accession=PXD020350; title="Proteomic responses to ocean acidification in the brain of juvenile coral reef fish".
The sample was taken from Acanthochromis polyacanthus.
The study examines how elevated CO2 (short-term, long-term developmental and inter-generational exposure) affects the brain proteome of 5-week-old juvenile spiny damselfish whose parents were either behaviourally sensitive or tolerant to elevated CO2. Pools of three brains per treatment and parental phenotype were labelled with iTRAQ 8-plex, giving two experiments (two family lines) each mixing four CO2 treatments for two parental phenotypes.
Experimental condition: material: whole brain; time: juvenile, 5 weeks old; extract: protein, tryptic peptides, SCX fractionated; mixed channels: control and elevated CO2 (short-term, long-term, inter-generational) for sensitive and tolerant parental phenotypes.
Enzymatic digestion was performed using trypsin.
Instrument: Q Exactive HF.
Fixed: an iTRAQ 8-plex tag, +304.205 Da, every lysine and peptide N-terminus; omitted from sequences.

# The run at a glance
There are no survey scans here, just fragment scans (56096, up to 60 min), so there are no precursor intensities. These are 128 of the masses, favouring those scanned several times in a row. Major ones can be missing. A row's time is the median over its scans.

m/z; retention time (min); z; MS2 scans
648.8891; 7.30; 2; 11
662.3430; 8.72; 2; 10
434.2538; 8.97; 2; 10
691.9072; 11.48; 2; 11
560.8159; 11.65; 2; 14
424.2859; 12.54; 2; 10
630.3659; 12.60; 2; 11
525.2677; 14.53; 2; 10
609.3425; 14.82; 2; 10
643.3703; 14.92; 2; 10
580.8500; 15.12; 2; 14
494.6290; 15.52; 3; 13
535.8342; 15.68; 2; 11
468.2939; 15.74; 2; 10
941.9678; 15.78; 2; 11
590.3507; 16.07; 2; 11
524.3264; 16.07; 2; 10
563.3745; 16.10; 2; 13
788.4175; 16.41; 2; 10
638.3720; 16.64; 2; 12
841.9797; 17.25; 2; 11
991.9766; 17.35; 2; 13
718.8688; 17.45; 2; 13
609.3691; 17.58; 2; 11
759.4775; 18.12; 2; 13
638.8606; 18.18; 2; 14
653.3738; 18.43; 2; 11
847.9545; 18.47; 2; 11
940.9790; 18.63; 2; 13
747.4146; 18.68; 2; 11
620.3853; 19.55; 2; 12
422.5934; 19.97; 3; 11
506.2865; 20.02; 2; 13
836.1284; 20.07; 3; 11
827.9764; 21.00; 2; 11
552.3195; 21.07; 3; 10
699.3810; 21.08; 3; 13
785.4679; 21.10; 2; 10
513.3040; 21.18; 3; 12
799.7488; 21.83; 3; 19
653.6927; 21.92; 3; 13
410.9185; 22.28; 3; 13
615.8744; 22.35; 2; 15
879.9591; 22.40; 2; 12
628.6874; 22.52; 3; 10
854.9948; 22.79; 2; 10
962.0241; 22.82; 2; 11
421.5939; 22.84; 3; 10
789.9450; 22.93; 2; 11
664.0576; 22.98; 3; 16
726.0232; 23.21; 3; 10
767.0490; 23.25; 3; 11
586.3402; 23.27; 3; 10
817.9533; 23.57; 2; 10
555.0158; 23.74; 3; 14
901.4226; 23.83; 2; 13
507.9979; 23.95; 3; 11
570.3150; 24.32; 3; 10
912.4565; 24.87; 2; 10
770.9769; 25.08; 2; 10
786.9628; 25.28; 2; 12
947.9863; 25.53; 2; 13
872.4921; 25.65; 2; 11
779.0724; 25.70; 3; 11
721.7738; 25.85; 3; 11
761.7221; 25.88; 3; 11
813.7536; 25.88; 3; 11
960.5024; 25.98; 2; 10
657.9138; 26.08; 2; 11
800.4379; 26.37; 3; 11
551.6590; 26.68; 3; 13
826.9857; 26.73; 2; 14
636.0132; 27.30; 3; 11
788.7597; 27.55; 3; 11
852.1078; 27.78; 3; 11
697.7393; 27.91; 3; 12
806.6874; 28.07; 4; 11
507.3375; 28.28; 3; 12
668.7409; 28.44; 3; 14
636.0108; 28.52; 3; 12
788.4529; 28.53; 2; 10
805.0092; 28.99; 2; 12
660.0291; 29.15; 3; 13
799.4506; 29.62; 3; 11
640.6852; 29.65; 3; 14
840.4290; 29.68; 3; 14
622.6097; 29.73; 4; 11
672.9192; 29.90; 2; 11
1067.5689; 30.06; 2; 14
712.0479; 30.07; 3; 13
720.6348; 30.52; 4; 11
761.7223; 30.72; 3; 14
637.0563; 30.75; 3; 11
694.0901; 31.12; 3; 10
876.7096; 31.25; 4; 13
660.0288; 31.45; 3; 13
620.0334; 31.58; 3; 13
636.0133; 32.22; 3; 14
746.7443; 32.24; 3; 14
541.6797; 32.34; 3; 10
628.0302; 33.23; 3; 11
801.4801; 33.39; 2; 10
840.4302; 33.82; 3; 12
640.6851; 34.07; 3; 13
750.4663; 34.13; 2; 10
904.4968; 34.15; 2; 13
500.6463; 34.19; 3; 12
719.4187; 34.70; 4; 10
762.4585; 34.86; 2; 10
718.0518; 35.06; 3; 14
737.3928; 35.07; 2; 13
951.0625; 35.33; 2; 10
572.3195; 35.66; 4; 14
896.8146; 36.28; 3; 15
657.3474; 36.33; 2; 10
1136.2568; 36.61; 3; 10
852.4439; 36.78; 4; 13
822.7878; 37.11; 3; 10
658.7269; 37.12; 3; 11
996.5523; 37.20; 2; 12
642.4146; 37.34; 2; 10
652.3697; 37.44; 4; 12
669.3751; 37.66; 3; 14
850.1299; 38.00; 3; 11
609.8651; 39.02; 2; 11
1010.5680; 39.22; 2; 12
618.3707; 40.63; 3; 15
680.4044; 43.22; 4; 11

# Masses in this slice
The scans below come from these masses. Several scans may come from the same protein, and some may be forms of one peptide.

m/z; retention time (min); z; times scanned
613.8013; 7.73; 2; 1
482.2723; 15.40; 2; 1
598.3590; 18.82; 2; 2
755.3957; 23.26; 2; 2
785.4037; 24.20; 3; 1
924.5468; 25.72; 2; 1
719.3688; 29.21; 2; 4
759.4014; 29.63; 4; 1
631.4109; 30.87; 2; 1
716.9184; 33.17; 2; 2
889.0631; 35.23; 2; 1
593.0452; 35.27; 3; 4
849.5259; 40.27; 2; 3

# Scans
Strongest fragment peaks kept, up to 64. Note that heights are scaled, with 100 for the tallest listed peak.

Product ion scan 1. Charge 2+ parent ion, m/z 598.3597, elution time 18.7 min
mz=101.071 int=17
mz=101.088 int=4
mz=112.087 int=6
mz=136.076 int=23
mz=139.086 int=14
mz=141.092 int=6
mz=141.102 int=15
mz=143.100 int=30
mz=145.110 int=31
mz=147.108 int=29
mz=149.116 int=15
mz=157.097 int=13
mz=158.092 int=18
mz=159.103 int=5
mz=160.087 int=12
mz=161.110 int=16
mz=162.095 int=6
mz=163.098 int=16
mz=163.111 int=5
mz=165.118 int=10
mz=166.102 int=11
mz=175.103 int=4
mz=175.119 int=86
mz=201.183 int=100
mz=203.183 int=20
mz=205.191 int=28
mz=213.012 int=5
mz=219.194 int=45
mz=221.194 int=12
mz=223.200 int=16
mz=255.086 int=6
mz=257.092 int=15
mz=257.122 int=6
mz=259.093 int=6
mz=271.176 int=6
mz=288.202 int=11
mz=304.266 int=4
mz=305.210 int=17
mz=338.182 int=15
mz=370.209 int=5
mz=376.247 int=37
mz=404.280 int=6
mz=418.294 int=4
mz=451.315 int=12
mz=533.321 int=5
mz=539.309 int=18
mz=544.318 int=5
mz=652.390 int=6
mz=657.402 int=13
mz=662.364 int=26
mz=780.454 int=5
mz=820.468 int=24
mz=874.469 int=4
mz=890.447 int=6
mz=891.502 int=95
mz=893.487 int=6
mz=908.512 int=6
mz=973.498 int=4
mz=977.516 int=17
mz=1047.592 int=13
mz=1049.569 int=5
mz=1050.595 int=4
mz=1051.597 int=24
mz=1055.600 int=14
Peaks accounted for: 175.12 y1 +R; 288.20 y2 +I; 544.32 y4 +QQ; 657.40 y5 +L; 820.47 y6 +Y; 376.25 b1 +A; 539.31 b2 +Y; 652.39 b3 +L; 780.45 b4 +Q; 908.51 b5 +Q; 158.09 y1-NH3; 271.18 y2-NH3; 370.21 int(LQQ); 101.07 Imm-Q; 112.09 Imm-R-NH3; 136.08 Imm-Y; 305.21 tag ion
Peptide call: AYLQQIR (99%)
Protein: Actin-related protein 2/3 complex subunit 3 (A0A3Q1FLW9)

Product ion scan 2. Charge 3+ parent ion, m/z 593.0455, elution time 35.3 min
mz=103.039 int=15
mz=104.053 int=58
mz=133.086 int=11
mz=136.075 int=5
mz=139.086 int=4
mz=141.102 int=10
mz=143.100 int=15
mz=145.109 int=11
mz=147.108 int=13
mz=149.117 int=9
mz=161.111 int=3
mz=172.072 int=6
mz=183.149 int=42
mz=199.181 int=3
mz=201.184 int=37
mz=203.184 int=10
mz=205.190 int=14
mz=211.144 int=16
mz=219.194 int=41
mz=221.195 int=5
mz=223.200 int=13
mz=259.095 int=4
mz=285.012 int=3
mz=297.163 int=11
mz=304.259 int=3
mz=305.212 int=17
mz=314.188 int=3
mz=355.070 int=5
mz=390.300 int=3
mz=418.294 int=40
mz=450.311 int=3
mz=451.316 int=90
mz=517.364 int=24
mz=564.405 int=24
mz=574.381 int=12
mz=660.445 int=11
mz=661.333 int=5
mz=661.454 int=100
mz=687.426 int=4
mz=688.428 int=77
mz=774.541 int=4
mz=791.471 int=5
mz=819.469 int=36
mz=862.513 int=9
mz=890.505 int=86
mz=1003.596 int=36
Peaks accounted for: 451.32 y1 +K; 564.41 y2 +L; 661.45 y3 +P; 774.54 y4 +L; 418.29 b1 +L; 517.36 b2 +V; 574.38 b3 +G; 688.43 b4 +N; 819.47 b5 +M; 890.51 b6 +A; 1003.60 b7 +L; 390.30 a1; 791.47 a5; 862.51 a6; 172.07 int(GN); 183.15 int(LP-CO); 211.14 int(LP); 104.05 Imm-M; 305.21 tag ion
Peptide call: LVGNMALLPLK (99%)
Protein: Actin-related protein 2/3 complex subunit 3 (A0A3Q1FLW9)

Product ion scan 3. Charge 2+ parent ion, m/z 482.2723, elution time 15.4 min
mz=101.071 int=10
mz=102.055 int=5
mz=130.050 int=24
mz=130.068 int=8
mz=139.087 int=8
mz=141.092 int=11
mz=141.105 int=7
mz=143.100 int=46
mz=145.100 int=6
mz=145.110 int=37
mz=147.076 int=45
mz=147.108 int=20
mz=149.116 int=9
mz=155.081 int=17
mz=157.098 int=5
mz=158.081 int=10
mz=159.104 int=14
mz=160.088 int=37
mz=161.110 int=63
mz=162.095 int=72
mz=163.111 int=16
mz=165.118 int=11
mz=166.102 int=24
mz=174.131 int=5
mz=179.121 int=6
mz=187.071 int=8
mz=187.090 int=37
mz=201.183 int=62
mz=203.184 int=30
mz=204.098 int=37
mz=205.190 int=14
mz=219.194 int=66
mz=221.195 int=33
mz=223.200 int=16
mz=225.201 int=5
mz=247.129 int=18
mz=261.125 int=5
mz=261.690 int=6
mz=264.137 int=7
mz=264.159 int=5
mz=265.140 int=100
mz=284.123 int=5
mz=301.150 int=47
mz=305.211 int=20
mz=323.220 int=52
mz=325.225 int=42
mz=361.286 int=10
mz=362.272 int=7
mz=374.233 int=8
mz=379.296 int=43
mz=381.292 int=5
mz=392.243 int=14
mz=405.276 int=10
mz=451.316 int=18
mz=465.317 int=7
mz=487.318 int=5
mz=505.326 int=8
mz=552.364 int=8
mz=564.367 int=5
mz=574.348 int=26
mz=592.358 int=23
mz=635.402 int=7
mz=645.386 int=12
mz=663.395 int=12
Peaks accounted for: 147.08 y1 +Q; 204.10 y2 +G; 301.15 y3 +P; 392.24 b1 +S; 505.33 b2 +L; 592.36 b3 +S; 663.40 b4 +A; 130.05 y1-NH3; 187.07 y2-NH3; 284.12 y3-NH3; 487.32 b2-H2O; 574.35 b3-H2O; 645.39 b4-H2O; 564.37 a3; 635.40 a4; 101.07 Imm-Q; 305.21 tag ion
Peptide call: SLSAPGQ (99%)
Protein: Actin-related protein 2/3 complex subunit 3 (A0A3Q1FLW9)

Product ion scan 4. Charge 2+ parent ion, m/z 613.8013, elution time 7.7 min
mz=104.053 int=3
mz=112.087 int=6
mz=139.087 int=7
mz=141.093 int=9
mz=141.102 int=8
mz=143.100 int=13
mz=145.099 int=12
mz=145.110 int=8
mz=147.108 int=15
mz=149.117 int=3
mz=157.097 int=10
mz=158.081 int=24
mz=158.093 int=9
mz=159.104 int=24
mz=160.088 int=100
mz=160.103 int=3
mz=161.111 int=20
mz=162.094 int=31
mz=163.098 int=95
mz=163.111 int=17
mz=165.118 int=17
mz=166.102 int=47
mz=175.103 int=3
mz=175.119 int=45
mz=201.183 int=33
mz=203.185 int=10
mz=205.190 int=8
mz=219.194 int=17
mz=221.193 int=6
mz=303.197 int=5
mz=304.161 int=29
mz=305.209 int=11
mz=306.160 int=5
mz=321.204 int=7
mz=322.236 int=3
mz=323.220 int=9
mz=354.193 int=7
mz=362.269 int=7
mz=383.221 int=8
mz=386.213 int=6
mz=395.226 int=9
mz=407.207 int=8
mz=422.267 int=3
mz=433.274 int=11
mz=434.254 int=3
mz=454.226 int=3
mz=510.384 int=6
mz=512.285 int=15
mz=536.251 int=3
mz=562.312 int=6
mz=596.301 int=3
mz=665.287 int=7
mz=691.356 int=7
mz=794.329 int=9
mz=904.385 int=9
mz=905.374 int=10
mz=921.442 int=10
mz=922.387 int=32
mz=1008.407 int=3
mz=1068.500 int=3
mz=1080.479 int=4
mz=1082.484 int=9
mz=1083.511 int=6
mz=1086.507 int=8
Peaks accounted for: 175.12 y1 +R; 306.16 y2 +M; 407.21 y3 +T; 536.25 y4 +E; 665.29 y5 +E; 794.33 y6 +E; 433.27 b1 +Q; 562.31 b2 +E; 691.36 b3 +E; 921.44 b5 +ET; 158.09 y1-NH3; 104.05 Imm-M; 112.09 Imm-R-NH3
Peptide call: QEEETMR (90%)
Protein: Actin-related protein 2/3 complex subunit 3 (A0A3Q1FLW9)

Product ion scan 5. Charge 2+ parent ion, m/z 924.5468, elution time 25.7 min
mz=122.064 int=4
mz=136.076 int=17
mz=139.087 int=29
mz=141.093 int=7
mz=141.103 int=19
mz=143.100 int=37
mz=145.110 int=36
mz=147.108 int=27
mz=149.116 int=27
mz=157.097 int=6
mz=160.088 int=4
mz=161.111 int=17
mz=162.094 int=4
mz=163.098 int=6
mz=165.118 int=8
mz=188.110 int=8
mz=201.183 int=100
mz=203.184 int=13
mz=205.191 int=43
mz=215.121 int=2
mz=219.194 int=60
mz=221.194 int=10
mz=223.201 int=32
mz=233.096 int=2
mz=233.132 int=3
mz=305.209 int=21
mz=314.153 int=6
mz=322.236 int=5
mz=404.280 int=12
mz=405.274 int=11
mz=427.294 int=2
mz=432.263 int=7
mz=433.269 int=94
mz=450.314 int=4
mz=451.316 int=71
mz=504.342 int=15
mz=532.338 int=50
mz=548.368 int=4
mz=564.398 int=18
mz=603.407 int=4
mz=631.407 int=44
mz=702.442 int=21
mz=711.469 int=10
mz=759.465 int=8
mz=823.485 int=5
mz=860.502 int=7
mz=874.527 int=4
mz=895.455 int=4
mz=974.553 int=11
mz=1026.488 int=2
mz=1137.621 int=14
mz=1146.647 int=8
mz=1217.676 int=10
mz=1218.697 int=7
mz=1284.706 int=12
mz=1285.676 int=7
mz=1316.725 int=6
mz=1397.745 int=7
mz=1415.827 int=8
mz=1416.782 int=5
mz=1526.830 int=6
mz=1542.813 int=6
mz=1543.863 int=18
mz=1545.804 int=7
Peaks accounted for: 451.32 y1 +K; 564.40 y2 +I; 711.47 y3 +F; 874.53 y4 +Y; 1146.65 y7 +GTN; 1217.68 y8 +A; 1415.83 y10 +VV; 433.27 b1 +Q; 532.34 b2 +V; 631.41 b3 +V; 702.44 b4 +A; 759.47 b5 +G; 860.50 b6 +T; 974.55 b7 +N; 1137.62 b8 +Y; 405.27 a1; 504.34 a2; 603.41 a3; 136.08 Imm-Y; 305.21 tag ion
Peptide call: QVVAGTNYFIK (99%)
Protein: Cystatin-B (A0A3Q1HNE1)

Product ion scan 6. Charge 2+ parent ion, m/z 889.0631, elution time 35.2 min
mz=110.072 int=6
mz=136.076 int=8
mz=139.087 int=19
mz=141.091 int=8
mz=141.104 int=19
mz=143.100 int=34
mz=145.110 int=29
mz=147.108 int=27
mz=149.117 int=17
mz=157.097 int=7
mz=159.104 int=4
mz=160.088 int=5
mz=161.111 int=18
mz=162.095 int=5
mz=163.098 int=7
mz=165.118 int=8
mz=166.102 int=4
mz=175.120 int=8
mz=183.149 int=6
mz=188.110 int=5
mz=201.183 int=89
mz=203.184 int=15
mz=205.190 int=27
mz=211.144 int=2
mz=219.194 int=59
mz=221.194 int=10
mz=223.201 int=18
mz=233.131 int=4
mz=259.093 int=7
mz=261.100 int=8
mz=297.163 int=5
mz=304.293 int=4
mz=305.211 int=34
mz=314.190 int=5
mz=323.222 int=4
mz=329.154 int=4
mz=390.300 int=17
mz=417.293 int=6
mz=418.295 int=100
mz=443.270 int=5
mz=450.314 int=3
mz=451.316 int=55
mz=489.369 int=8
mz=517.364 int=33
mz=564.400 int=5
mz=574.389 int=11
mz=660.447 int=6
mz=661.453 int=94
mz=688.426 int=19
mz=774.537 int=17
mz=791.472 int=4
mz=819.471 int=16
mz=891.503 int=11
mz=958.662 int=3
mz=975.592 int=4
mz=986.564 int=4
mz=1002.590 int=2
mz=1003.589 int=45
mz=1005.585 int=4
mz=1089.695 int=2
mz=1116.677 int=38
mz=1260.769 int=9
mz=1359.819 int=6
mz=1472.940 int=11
The same neutral mass as scan 2, in a different charge state and at about the same time. Shared peaks include scan 2's b3, b4, b5, b7, y1, y2, y3 and y4.
Peaks accounted for: 451.32 y1 +K; 564.40 y2 +L; 661.45 y3 +P; 774.54 y4 +L; 958.66 y6 +AL; 1089.70 y7 +M; 1260.77 y9 +GN; 1359.82 y10 +V; 418.30 b1 +L; 517.36 b2 +V; 574.39 b3 +G; 688.43 b4 +N; 819.47 b5 +M; 1003.59 b7 +AL; 1116.68 b8 +L; 986.56 b7-NH3; 390.30 a1; 489.37 a2; 791.47 a5; 975.59 a7; 157.10 int(VG); 183.15 int(LP-CO); 211.14 int(LP); 305.21 tag ion
Peptide call: LVGNMALLPLK (99%)
Protein: Actin-related protein 2/3 complex subunit 3 (A0A3Q1FLW9)

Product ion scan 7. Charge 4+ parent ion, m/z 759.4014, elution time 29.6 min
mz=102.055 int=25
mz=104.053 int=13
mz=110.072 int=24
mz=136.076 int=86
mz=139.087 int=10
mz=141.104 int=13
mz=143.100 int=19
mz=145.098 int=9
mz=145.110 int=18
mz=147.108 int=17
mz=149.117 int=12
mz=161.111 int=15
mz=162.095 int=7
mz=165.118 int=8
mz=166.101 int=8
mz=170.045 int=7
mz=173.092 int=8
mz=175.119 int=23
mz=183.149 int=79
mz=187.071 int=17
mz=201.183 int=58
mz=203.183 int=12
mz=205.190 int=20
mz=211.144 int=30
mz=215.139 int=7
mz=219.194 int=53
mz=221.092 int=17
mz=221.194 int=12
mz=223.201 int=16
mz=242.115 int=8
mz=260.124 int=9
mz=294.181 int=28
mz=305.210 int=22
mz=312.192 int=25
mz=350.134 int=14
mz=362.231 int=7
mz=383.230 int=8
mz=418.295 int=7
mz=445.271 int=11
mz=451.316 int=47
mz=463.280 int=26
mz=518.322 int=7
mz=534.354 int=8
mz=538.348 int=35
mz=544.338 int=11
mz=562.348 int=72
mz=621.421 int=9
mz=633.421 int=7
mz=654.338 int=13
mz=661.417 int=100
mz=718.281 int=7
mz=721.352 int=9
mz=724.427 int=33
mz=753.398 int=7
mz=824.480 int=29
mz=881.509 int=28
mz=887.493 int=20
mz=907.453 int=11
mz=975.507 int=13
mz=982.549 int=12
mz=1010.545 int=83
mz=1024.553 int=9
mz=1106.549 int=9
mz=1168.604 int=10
Peaks accounted for: none made
Peptide call: unknown

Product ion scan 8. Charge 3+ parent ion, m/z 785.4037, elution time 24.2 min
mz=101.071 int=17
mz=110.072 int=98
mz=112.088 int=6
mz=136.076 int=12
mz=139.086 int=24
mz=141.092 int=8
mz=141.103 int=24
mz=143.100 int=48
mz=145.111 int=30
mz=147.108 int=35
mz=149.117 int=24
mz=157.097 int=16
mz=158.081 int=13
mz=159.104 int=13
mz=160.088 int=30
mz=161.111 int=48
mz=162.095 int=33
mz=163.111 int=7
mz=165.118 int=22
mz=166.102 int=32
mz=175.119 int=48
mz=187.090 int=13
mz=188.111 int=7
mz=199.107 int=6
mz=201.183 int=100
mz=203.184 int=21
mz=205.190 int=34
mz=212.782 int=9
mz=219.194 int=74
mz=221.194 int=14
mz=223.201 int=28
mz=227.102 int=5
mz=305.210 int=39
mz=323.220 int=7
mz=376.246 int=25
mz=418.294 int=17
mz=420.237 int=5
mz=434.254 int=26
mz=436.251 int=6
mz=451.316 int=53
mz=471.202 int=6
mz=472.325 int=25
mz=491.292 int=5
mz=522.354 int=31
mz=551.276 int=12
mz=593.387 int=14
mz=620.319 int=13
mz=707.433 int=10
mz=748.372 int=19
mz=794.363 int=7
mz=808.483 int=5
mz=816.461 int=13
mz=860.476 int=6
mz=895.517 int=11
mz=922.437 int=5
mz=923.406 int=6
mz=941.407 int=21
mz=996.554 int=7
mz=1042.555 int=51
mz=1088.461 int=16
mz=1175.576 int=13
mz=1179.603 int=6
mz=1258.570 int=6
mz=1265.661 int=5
Peaks accounted for: 175.12 y1 +R; 472.33 y4 +ILA; 816.46 y8; 1042.56 y10 +PE; 1179.60 y11 +H; 434.25 b1 +E; 620.32 b3 +AD; 748.37 b4 +Q; 1175.58 b8; 101.07 Imm-Q; 110.07 Imm-H; 112.09 Imm-R-NH3; 305.21 tag ion
Peptide call: EADQLAQDHPESAADILAR (90%)
Protein: Spectrin beta chain (A0A3Q1FK74)
Probable co-eluting peptide: MDENM[Oxidation]FVAVTSTNAAK [z=3] - 451.32 y1; 522.35 y2; 551.28 b2; 593.39 y3; 707.43 y4; 794.36 b4; 808.48 y5; 895.52 y6; 1088.46 b6; 1258.57 b8

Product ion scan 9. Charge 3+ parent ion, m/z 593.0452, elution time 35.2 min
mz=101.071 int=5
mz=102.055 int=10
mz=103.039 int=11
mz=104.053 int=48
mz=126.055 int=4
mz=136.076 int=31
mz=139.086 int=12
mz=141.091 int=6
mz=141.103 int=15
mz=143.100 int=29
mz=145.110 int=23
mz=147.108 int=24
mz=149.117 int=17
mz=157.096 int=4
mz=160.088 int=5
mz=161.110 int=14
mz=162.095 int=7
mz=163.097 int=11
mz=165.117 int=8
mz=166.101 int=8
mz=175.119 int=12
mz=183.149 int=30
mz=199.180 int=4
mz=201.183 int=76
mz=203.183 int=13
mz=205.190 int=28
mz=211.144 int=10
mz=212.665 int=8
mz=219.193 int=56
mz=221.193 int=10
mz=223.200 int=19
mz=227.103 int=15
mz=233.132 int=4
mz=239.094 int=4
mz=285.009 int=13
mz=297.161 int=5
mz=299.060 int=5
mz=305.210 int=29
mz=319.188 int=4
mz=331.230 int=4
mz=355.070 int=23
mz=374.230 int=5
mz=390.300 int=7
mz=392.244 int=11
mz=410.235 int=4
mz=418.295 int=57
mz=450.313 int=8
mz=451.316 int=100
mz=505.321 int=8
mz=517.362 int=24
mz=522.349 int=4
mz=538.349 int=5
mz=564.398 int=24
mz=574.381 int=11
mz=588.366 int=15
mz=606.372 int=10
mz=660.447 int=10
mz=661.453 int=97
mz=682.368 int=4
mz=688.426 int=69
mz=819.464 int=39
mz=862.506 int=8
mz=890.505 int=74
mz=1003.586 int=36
Same precursor as scan 2 and at about the same time. Recurring here: scan 2's b3, b4, b5, b6, b7, y1, y2 and y3.
Peaks accounted for: 451.32 y1 +K; 564.40 y2 +L; 661.45 y3 +P; 331.23 y3++; 418.30 b1 +L; 517.36 b2 +V; 574.38 b3 +G; 688.43 b4 +N; 819.46 b5 +M; 890.51 b6 +A; 1003.59 b7 +L; 390.30 a1; 862.51 a6; 157.10 int(VG); 183.15 int(LP-CO); 211.14 int(LP); 104.05 Imm-M; 305.21 tag ion
Peptide call: LVGNMALLPLK (99%)
Protein: Actin-related protein 2/3 complex subunit 3 (A0A3Q1FLW9)

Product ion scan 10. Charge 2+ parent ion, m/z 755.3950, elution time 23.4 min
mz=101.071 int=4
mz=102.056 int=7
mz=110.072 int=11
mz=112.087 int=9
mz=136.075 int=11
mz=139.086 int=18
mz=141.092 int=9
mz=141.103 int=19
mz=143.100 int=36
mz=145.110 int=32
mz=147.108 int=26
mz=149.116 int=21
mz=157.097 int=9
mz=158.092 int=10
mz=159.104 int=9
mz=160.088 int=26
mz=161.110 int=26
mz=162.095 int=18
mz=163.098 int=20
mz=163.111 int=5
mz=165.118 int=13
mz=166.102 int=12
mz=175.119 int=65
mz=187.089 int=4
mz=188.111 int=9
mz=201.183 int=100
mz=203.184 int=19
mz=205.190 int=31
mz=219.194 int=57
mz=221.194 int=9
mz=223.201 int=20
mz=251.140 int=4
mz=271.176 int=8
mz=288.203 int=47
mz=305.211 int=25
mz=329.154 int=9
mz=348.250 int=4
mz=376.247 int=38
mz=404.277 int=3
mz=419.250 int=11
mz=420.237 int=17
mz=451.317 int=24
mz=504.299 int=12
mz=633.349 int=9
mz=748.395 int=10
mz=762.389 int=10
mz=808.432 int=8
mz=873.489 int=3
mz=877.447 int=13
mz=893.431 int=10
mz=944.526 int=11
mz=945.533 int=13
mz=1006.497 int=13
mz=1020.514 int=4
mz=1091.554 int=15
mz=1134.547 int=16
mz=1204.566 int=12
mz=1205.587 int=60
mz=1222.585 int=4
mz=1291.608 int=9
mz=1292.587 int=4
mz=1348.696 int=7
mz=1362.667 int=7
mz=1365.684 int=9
Peaks accounted for: 175.12 y1 +R; 288.20 y2 +L; 748.40 y6; 877.45 y7 +E; 1006.50 y8 +E; 1134.55 y9 +Q; 376.25 b1 +A; 504.30 b2 +Q; 633.35 b3 +E; 762.39 b4 +E; 893.43 b5 +M; 1222.59 b8 +ISE; 158.09 y1-NH3; 271.18 y2-NH3; 1204.57 b8-H2O; 1205.59 b8-NH3; 348.25 a1; 101.07 Imm-Q; 102.06 Imm-E; 112.09 Imm-R-NH3; 305.21 tag ion
Peptide call: AQEEMISELR (99%)
Protein: Citron Rho-interacting kinase (CIT, A0A3Q1EG32)

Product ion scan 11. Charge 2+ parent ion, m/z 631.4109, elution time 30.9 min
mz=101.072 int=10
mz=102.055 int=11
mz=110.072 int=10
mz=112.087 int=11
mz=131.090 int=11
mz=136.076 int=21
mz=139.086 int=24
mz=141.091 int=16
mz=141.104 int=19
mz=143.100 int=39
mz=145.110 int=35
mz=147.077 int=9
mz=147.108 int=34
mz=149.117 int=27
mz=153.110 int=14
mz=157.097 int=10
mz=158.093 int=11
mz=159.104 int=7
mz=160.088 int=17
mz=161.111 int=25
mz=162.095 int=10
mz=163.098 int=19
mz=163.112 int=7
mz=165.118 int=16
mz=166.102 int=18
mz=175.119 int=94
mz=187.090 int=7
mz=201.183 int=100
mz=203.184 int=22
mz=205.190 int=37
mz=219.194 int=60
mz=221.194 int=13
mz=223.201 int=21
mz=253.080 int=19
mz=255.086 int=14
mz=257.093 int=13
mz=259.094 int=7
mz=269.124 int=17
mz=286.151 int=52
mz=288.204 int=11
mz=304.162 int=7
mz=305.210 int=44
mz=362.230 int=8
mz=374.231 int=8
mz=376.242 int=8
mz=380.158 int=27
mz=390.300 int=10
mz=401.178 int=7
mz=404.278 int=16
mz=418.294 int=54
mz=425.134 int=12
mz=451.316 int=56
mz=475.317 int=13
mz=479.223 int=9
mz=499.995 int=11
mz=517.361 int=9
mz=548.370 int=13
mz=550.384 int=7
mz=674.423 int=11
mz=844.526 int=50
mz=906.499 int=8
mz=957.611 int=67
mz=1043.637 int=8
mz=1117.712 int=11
Peaks accounted for: 175.12 y1 +R; 288.20 y2 +L; 674.42 y6; 844.53 y8 +GI; 418.29 b1 +I; 475.32 b2 +G; 158.09 y1-NH3; 390.30 a1; 112.09 Imm-R-NH3
Peptide call: IGISSVLLR (99%)
Protein: Novel acetylcholine receptor chaperone (A0A3Q1EK89)

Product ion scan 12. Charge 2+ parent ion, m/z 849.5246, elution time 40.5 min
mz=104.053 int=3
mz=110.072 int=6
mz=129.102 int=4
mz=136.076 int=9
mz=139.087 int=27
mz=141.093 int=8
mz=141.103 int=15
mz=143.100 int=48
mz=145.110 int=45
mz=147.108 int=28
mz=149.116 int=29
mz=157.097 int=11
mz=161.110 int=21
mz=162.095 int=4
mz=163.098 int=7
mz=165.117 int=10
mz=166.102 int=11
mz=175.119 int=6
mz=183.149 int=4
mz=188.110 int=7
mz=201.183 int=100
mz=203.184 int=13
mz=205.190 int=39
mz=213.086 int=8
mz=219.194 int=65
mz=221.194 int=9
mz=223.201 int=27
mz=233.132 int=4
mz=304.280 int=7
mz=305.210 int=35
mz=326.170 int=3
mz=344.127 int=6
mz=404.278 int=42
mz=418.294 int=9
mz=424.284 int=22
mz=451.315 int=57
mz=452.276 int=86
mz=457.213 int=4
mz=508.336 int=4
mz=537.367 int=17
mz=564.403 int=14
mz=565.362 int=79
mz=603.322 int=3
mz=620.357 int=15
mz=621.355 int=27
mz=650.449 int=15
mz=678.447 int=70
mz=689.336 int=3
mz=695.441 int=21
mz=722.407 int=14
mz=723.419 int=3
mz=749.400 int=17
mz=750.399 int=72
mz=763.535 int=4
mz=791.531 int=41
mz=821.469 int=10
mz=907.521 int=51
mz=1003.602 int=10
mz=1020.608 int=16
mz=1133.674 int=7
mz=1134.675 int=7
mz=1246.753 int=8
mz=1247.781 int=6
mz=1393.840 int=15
Peaks accounted for: 451.32 y1 +K; 564.40 y2 +L; 695.44 y3 +M; 907.52 y5 +PD; 1020.61 y6 +L; 1133.67 y7 +I; 1246.75 y8 +L; 452.28 b1 +F; 565.36 b2 +L; 678.45 b3 +I; 791.53 b4 +L; 1003.60 b6 +PD; 1134.68 b7 +M; 424.28 a1; 537.37 a2; 650.45 a3; 763.54 a4; 326.17 int(LPD); 344.13 int(PDM); 457.21 int(LPDM); 104.05 Imm-M; 305.21 tag ion
Peptide call: FLILPDMLK (99%)
Protein: Small nuclear ribonucleoprotein Sm D3 (A0A3Q1G2D4)

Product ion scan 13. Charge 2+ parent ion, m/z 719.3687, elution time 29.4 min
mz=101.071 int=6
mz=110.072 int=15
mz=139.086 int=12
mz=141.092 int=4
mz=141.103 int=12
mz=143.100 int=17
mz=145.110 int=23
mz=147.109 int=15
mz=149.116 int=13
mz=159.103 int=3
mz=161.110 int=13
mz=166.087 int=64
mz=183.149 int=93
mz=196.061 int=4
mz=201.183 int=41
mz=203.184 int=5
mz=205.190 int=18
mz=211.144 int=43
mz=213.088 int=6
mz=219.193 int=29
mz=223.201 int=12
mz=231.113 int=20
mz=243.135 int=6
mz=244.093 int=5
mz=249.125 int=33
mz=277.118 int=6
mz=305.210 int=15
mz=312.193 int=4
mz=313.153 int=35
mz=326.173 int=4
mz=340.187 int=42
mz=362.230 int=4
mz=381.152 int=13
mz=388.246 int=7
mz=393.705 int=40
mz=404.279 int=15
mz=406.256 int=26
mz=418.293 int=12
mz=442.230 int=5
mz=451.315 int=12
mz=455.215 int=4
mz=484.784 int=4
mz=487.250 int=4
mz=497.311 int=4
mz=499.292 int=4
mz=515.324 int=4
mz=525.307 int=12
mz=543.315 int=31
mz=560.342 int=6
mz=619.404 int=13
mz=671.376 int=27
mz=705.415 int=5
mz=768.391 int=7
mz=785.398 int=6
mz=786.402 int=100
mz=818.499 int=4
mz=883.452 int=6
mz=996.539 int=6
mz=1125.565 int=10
Peaks accounted for: 166.09 y1 +F; 313.15 y2 +F; 406.26 b1 +T; 543.32 b2 +H; 671.38 b3 +Q; 786.40 b4 +D; 393.71 b4++; 883.45 b5 +P; 442.23 b5++; 996.54 b6 +I; 525.31 b2-H2O; 768.39 b4-H2O; 515.32 a2; 340.19 int(PIE); 381.15 int(HQD); 455.22 int(DPIE); 487.25 int(PIEF); 101.07 Imm-Q; 110.07 Imm-H; 305.21 tag ion
Peptide call: THQDPIEFF (99%)
Protein: Cystatin-B (A0A3Q1HNE1)

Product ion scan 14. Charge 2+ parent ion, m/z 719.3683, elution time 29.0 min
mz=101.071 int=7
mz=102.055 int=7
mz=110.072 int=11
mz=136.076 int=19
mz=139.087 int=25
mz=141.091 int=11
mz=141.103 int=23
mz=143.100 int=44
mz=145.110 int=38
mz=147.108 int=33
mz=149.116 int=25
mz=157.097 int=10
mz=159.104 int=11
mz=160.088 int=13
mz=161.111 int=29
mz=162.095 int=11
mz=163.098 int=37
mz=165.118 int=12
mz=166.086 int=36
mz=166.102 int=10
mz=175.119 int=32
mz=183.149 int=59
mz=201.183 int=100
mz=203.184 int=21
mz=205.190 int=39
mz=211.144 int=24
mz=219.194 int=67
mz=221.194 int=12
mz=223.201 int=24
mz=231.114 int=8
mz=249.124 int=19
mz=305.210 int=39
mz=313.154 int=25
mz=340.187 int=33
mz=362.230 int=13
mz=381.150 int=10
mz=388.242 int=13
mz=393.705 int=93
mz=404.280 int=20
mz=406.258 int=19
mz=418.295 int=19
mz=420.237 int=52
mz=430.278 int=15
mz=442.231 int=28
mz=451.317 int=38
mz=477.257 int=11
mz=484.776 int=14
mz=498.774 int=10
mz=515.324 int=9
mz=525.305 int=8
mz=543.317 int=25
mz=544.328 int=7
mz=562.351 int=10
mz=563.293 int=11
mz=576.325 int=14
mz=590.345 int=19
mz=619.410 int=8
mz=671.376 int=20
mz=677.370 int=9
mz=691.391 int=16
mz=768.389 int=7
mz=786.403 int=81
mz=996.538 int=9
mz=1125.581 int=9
The same precursor as scan 13 and at about the same time. Shared peaks include scan 13's b2, b3, b4, b4++, b5++, b6, y1 and y2.
Peaks accounted for: 166.09 y1 +F; 313.15 y2 +F; 406.26 b1 +T; 543.32 b2 +H; 671.38 b3 +Q; 786.40 b4 +D; 393.71 b4++; 442.23 b5++ +P; 996.54 b6 +I; 498.77 b6++; 1125.58 b7 +E; 563.29 b7++; 525.31 b2-H2O; 768.39 b4-H2O; 515.32 a2; 340.19 int(PIE); 381.15 int(HQD); 101.07 Imm-Q; 102.06 Imm-E; 110.07 Imm-H; 305.21 tag ion
Peptide call: THQDPIEFF (99%)
Protein: Cystatin-B (A0A3Q1HNE1)

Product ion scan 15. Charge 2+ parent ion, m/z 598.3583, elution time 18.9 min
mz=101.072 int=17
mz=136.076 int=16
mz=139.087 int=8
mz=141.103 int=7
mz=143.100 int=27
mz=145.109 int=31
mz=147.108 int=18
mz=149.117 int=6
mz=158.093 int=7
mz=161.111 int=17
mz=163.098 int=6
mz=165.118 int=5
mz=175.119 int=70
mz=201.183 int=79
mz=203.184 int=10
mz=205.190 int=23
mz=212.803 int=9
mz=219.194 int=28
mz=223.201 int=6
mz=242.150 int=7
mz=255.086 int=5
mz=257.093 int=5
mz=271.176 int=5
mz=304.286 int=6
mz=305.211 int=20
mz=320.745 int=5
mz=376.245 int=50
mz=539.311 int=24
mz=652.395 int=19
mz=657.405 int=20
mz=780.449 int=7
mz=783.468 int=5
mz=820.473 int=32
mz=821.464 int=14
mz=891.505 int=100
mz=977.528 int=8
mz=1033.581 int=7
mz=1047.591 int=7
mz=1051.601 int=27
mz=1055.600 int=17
The same precursor as scan 1 and at about the same time. The peaks in common include scan 1's b1, b2, b3, b4, y1, y5 and y6.
Peaks accounted for: 175.12 y1 +R; 657.41 y5; 820.47 y6 +Y; 376.25 b1 +A; 539.31 b2 +Y; 652.40 b3 +L; 780.45 b4 +Q; 158.09 y1-NH3; 271.18 y2-NH3; 891.51 b5-NH3; 242.15 int(LQ); 101.07 Imm-Q; 136.08 Imm-Y; 305.21 tag ion
Peptide call: AYLQQIR (95%)
Protein: Actin-related protein 2/3 complex subunit 3 (A0A3Q1FLW9)

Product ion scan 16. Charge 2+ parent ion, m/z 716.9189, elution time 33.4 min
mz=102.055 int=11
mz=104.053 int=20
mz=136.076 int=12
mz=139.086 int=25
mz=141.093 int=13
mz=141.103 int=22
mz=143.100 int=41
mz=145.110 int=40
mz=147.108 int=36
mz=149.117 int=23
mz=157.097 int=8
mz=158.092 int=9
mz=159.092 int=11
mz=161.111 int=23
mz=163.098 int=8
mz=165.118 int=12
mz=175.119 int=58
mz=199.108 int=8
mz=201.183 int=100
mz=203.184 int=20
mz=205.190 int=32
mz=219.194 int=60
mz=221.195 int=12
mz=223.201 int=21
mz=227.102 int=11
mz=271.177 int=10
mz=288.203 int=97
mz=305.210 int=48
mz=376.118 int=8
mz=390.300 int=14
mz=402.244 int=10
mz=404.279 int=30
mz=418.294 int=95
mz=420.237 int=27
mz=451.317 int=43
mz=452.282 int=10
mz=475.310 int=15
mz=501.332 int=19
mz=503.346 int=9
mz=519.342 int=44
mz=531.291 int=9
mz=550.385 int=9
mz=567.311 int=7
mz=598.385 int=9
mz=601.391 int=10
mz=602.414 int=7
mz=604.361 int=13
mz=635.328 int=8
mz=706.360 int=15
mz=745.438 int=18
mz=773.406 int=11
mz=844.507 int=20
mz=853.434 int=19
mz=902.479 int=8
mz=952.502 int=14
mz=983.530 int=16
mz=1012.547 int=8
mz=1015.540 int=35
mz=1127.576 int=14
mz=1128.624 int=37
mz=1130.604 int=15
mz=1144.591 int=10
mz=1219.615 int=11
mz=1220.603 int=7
Peaks accounted for: 175.12 y1 +R; 288.20 y2 +L; 402.24 y3 +N; 531.29 y4 +E; 773.41 y6 +LE; 1015.54 y8 +LE; 418.29 b1 +I; 158.09 y1-NH3; 271.18 y2-NH3; 1128.62 b7-NH3; 390.30 a1; 102.06 Imm-E; 305.21 tag ion
Peptide call: ILELEENLR (99%)
Protein: Citron Rho-interacting kinase (CIT, A0A3Q1EG32)

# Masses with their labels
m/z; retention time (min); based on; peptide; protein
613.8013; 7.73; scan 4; QEEETMR; Actin-related protein 2/3 complex subunit 3 (A0A3Q1FLW9)
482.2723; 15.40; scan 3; SLSAPGQ; Actin-related protein 2/3 complex subunit 3 (A0A3Q1FLW9)
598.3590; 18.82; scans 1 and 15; AYLQQIR; Actin-related protein 2/3 complex subunit 3 (A0A3Q1FLW9)
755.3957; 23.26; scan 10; AQEEMISELR; CIT
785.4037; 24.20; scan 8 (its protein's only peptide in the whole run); EADQLAQDHPESAADILAR; Spectrin beta chain (A0A3Q1FK74) (rests on one peptide)
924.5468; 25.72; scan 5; QVVAGTNYFIK; Cystatin-B (A0A3Q1HNE1)
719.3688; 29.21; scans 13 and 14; THQDPIEFF; Cystatin-B (A0A3Q1HNE1)
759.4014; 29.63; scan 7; unknown; -
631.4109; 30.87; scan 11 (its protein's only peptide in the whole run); IGISSVLLR; Novel acetylcholine receptor chaperone (A0A3Q1EK89) (rests on one peptide)
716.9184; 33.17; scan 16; ILELEENLR; CIT
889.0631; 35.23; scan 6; LVGNMALLPLK; Actin-related protein 2/3 complex subunit 3 (A0A3Q1FLW9)
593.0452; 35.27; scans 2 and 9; LVGNMALLPLK; Actin-related protein 2/3 complex subunit 3 (A0A3Q1FLW9)
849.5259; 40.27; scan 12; FLILPDMLK; Small nuclear ribonucleoprotein Sm D3 (A0A3Q1G2D4)

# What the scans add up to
- Scans 1, 2, 3, 4, 6, 9 and 15: 4 peptides of Actin-related protein 2/3 complex subunit 3 (A0A3Q1FLW9). These scans cover residues 15-25, 101-114 and 149-155 of its 155 residues.
- Scans 5, 13 and 14: 2 peptides of Cystatin-B (A0A3Q1HNE1). These scans cover residues 48-58 and 92-100 of its 100 residues.
- Scans 10 and 16: 2 peptides of Citron Rho-interacting kinase (CIT, A0A3Q1EG32). These scans cover residues 716-724 and 827-836 of its 2028 residues.